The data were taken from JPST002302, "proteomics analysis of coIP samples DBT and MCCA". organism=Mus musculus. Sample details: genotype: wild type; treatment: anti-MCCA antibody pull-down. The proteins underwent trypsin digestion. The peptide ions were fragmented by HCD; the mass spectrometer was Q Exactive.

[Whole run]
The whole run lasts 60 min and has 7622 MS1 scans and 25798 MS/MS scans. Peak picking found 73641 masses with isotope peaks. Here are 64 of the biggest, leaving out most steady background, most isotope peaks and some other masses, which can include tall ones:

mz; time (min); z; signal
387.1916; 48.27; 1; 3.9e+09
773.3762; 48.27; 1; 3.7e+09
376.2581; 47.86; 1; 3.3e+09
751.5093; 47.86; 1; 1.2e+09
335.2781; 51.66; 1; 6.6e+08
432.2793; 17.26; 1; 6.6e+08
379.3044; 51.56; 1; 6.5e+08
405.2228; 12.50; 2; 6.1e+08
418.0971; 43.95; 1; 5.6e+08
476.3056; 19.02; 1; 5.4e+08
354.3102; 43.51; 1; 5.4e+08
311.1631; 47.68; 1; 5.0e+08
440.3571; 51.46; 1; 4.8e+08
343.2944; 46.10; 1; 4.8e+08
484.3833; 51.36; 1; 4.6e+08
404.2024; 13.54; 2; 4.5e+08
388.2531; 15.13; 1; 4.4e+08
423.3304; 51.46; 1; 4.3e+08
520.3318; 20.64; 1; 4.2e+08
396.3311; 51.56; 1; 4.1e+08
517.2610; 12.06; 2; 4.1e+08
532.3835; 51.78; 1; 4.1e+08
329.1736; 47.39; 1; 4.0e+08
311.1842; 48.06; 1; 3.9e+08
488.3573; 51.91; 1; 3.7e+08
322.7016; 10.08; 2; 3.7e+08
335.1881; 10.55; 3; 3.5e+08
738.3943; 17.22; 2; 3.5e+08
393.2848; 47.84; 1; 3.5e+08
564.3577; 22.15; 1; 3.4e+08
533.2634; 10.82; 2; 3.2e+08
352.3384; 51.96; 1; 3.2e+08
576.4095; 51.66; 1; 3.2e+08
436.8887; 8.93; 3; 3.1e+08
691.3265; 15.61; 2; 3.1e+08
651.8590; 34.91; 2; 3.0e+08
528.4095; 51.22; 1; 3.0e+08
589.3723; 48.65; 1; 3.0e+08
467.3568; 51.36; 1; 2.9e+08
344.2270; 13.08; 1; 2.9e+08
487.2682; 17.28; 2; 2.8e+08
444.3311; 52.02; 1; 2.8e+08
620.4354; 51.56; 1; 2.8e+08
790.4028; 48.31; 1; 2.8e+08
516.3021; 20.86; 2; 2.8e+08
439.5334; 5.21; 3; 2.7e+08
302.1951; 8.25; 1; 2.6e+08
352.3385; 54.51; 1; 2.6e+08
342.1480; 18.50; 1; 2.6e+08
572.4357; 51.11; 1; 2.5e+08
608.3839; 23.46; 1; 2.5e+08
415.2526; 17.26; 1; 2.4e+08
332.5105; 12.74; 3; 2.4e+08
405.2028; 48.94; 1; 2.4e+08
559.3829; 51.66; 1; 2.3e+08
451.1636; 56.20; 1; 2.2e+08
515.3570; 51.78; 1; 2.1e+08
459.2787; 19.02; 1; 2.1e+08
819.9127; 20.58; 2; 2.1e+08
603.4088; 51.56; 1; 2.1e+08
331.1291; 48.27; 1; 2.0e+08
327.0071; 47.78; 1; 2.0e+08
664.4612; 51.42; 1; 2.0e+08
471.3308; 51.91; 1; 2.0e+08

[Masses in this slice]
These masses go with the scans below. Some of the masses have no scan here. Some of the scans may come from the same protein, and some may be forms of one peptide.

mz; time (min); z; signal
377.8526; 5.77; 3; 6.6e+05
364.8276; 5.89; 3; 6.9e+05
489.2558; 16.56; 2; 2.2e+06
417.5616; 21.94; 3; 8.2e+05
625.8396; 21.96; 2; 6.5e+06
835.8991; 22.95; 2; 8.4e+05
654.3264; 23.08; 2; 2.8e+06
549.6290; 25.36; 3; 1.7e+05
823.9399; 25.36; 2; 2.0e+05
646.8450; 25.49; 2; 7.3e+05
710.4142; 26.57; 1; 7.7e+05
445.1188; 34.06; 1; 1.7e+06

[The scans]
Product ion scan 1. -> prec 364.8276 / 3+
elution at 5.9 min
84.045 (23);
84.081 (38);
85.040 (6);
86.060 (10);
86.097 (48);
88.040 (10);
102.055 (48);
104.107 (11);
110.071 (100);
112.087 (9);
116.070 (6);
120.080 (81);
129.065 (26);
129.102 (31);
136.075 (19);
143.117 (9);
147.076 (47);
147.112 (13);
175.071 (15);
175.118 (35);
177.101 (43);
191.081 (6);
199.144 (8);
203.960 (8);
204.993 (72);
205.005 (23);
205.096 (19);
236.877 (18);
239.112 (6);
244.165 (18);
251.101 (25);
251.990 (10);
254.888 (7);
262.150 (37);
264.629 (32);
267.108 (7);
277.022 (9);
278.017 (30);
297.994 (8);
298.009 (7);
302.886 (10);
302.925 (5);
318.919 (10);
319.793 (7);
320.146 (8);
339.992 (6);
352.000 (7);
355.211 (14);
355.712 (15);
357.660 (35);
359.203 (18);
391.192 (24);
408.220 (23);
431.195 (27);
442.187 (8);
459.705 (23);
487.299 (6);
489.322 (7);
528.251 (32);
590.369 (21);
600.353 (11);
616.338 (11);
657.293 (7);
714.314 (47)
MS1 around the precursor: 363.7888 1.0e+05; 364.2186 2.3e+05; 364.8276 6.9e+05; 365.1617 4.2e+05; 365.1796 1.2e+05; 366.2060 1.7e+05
Explained peaks: imm. E-H2O 84.045, imm. E 102.055, imm. H 110.071, imm. R-NH3 112.087, imm. F 120.080, a2 147.076, b2 175.071, y1 175.118, int GF-CO 177.101, int GF 205.096, int Q(deam)H-CO 239.112, y2 262.150, y4^2+ 264.629, int Q(deam)H 267.108, y5-H2O^2+ 320.146, y6^2+ 357.660, y3 391.192, y7^2+ 431.195, y8^2+ 459.705, y4 528.251, y5 657.293, y6 714.314
ID: SSGFGQ(deam)HESR - 0.99
Source protein: Filaggrin-2 (FLG2, Q5D862, Homo sapiens), a common contaminant

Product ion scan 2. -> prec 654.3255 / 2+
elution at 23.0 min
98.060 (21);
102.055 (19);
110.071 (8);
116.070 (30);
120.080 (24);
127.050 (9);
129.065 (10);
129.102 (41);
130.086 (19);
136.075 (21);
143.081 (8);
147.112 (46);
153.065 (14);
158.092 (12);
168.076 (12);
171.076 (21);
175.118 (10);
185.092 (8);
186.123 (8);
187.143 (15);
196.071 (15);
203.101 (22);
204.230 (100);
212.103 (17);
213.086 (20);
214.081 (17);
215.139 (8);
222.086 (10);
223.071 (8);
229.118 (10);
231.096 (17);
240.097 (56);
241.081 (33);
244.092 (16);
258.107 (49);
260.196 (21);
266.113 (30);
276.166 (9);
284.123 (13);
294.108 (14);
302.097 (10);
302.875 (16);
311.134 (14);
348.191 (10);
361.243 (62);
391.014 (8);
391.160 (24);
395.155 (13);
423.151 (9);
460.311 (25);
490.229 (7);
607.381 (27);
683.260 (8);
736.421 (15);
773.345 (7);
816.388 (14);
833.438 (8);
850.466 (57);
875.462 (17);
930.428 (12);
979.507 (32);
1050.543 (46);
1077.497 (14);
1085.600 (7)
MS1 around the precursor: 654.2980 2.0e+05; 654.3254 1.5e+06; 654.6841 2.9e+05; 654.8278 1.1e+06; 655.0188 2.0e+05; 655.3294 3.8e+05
Explained peaks: imm. E 102.055, imm. F 120.080, y1-H2O 129.102, y1-NH3 130.086, y1 147.112, y2 260.196, int FVT 348.191, y3 361.243, int NEF 391.160, y4 460.311, int NEFV 490.229, y5 607.381, y6 736.421, y7-NH3 833.438, y7 850.466, y8 979.507, y9 1050.543
ID: PC(cam)AENEFVTLK - 0.90
Source protein: Keratin, type II cuticular Hb2 (Krt82, Q99M74) (or a close relative), a common contaminant

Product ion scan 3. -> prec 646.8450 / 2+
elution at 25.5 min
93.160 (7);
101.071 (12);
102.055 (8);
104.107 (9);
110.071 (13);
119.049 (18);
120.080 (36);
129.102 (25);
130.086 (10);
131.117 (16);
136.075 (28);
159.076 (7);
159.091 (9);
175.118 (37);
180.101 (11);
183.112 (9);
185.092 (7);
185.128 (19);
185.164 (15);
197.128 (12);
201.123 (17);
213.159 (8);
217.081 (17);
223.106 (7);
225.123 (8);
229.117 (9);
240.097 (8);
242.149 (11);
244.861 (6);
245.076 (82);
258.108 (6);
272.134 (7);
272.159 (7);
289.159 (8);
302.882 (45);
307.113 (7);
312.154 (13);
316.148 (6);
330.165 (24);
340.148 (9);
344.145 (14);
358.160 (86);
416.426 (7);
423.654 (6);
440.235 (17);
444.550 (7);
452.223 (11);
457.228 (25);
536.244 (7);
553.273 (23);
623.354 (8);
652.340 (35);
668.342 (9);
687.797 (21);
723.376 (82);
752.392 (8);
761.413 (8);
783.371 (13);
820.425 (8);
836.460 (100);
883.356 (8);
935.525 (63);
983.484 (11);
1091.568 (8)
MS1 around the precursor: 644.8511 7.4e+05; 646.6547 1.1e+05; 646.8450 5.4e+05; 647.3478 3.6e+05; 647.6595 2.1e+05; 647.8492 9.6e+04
Explained peaks: a1 102.055, imm. Y 136.075, y1 175.118, int VT-H2O 183.112, int IA 185.128, int IV-CO 185.164, int VT 201.123, int IV 213.159, a2 217.081, int DI 229.117, b2 245.076, y2-NH3 272.134, int AVT 272.159, y2 289.159, a3 330.165, b3-H2O 340.148, b3 358.160, y3 452.223, b4 457.228, y4-NH3 536.244, y4 553.273, y5 652.340, y6 723.376, y7 836.460, y8 935.525
ID: (ac)-SDIVIAVTYNR - 0.80
Source protein: Methylcrotonoyl-CoA carboxylase subunit alpha, mitochondrial (Mccc1, Q99MR8), if the peptide is right

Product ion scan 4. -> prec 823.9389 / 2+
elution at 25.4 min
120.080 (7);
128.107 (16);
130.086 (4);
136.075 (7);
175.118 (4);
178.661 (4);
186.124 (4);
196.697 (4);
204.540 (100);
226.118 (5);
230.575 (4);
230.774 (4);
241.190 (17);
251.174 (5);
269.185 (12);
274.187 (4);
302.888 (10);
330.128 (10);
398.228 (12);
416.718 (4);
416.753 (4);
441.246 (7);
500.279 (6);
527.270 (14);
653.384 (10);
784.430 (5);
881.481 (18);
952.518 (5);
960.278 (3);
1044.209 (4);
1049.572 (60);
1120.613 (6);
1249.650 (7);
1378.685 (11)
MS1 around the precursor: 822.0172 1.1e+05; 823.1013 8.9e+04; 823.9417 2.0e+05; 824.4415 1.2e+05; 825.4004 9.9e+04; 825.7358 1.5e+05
Explained peaks: a1 128.107, y1 175.118, int APG 226.118, a2 241.190, b2-H2O 251.174, b2 269.185, y2 274.187, int EEA 330.128, b3 398.228, y8^2+ 441.246, y4 500.279, b4 527.270, y7 784.430, y8 881.481, y9 952.518, y10 1049.572, y11 1120.613, y12 1249.650, y13 1378.685
ID: (ac)-IIEEAPAPGINPEVR - 0.85
Source protein: Methylcrotonoyl-CoA carboxylase subunit alpha, mitochondrial (Mccc1, Q99MR8)

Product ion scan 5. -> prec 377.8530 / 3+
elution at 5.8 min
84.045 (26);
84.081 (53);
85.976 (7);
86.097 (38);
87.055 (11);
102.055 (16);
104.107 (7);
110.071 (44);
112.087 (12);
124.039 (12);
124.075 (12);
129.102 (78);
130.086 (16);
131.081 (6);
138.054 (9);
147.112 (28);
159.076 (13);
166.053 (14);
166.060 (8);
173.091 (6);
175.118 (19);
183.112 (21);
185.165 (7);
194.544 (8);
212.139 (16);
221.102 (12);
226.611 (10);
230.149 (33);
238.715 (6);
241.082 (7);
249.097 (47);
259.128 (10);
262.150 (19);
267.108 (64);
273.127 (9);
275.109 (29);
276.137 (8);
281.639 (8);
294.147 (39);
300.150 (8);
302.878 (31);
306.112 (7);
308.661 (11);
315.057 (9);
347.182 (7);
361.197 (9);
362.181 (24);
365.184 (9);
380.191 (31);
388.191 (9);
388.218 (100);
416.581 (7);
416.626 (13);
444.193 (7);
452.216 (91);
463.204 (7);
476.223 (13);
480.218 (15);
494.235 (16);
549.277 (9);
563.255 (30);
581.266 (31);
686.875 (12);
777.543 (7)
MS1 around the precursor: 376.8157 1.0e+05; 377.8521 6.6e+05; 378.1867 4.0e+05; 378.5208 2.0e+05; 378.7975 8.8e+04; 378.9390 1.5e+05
Explained peaks: imm. E-H2O 84.045, imm. K-NH3 84.081, imm. L/I 86.097, imm. N 87.055, a1 102.055, imm. H 110.071, y1-H2O 129.102, y1-NH3 130.086, int SA-CO 131.081, y1 147.112, int SA 159.076, y4^2+ 226.611, y2-CH4SO 230.149, b2-H2O 249.097, b2 267.108, y2-H2O 276.137, y2 294.147, int SAM(ox) 306.112, b3-H2O 362.181, y3 365.184, b3 380.191, y4-CH4SO 388.218, y4 452.216, b4-H2O 476.223, b4 494.235, b5-H2O 563.255, b5 581.266
ID: EHINSVSAM(ox)K - 0.99
Source protein: Cytoplasmic dynein 1 heavy chain 1 (Dync1h1, Q9JHU4)

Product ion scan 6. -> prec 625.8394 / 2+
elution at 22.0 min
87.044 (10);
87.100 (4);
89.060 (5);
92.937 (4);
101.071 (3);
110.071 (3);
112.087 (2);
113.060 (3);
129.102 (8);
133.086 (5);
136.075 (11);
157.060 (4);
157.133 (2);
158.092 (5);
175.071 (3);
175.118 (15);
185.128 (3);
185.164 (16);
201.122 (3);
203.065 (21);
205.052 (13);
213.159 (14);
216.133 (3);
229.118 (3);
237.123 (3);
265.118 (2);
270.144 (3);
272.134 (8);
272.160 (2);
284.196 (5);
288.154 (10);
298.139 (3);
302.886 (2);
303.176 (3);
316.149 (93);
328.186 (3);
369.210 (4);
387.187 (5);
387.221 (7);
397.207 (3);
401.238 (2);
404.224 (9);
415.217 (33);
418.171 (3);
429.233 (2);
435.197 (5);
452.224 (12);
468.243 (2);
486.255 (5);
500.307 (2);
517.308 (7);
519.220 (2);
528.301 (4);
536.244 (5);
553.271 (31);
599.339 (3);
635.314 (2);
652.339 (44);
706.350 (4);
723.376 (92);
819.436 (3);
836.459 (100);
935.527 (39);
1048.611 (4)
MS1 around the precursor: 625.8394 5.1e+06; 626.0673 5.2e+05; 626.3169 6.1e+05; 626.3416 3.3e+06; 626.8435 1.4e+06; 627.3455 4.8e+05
Explained peaks: imm. R-NH3 112.087, imm. Y 136.075, int IA-CO 157.133, y1-NH3 158.092, a2 175.071, y1 175.118, int IA 185.128, int IV-CO 185.164, int VT 201.122, b2 203.065, int IV 213.159, int DI 229.118, int TY-CO 237.123, int TY 265.118, y2-NH3 272.134, int AVT 272.160, int VIA 284.196, a3 288.154, b3-H2O 298.139, b3 316.149, int DIV 328.186, a4 387.221, b4-H2O 397.207, b4 415.217, y3-NH3 435.197, y3 452.224, a5 500.307, b5 528.301, y4-NH3 536.244, y4 553.271, b6 599.339, y5-NH3 635.314, y5 652.339, y6-NH3 706.350, y6 723.376, y7-NH3 819.436, y7 836.459, y8 935.527, y9 1048.611
ID: SDIVIAVTYNR - 0.99
Source protein: Methylcrotonoyl-CoA carboxylase subunit alpha, mitochondrial (Mccc1, Q99MR8)

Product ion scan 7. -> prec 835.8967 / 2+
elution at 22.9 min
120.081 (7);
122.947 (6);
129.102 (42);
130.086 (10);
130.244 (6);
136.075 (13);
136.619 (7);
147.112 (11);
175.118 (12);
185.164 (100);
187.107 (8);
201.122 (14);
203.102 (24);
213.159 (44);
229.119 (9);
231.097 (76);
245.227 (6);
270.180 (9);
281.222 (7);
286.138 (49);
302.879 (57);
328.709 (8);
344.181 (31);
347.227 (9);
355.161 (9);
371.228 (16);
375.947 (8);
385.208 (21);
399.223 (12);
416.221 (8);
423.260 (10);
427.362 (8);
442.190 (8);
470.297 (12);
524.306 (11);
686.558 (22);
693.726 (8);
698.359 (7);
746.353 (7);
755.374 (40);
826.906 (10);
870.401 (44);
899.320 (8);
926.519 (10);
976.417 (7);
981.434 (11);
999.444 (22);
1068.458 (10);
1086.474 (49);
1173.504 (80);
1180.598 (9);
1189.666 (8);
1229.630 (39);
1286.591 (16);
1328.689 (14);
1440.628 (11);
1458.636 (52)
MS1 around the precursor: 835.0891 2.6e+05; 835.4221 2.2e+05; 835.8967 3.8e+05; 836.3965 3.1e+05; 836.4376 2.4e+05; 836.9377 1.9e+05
Explained peaks: y1-H2O 129.102, y1-NH3 130.086, imm. Y 136.075, y1 147.112, a2 185.164, int LS 201.122, b2 213.159, int DL 229.119, b3 270.180, int LGD 286.138, b4 385.208, int LGDL 399.223, y3 423.260, y4 524.306, y5 698.359, y6 755.374, y7 870.401, y8-H2O 981.434, y8 999.444, y9-H2O 1068.458, y9 1086.474, y10 1173.504, y11 1286.591, y13-H2O 1440.628, y13 1458.636
ID: VLGDLSSEDGC(pam)TYLK - 0.90
Source protein: Methylcrotonoyl-CoA carboxylase subunit alpha, mitochondrial (Mccc1, Q99MR8)

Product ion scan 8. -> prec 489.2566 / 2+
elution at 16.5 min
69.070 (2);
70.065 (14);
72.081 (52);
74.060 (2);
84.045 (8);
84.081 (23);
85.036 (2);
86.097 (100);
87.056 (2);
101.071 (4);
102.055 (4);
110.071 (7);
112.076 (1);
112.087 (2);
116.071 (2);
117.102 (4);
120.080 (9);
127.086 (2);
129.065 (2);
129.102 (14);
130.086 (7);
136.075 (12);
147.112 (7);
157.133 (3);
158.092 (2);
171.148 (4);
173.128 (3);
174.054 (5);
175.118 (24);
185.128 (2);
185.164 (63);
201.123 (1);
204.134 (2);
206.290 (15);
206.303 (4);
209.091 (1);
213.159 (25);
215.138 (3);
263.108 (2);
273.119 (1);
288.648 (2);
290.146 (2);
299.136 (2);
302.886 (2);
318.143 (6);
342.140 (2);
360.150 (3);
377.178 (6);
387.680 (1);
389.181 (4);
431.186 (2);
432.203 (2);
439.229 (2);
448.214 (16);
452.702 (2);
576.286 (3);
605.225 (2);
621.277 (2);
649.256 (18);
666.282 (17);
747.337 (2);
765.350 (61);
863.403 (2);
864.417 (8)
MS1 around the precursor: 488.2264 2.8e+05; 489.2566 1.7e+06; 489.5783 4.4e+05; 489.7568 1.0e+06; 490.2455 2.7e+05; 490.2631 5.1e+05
Explained peaks: imm. V 72.081, imm. L/I 86.097, imm. R-NH3 112.087, y1-NH3 158.092, y1 175.118, a2 185.164, b2 213.159, y2-NH3 273.119, y2 290.146, int VW(diox) 318.143, y3-NH3 360.150, y3 377.178, int VW(diox)A 389.181, y4-NH3 431.186, y4 448.214, y5-NH3 649.256, y5 666.282, y6-H2O 747.337, y6 765.350, y7 864.417
ID: LVVW(diox)ASDR - 0.90
Source protein: Methylcrotonoyl-CoA carboxylase subunit alpha, mitochondrial (Mccc1, Q99MR8)

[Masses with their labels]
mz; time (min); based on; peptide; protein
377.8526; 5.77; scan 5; EHINSVSAM(ox)K; Dync1h1
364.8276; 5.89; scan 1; SSGFGQ(deam)HESR; FLG2 of Homo sapiens, a contaminant
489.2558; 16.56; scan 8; LVVW(diox)ASDR; Mccc1
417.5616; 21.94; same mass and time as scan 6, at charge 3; SDIVIAVTYNR; Mccc1
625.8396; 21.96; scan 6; SDIVIAVTYNR; Mccc1
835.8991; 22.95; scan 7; VLGDLSSEDGC(pam)TYLK; Mccc1
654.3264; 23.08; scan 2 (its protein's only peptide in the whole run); PC(cam)AENEFVTLK; Krt82 (or a close relative), a contaminant (rests on one peptide)
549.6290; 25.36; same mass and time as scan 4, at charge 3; (ac)-IIEEAPAPGINPEVR; Mccc1
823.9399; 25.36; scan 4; (ac)-IIEEAPAPGINPEVR; Mccc1
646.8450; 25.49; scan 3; (ac)-SDIVIAVTYNR (uncertain); Mccc1, if the peptide is right
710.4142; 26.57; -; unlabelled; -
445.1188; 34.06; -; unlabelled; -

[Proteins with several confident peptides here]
- Scans 4, 6, 7 and 8: 4 peptides of Methylcrotonoyl-CoA carboxylase subunit alpha, mitochondrial (Mccc1, Q99MR8). These scans cover residues 281-295, 433-440, 556-566 and 581-595 of its 717 residues. Scan 3 may belong here too.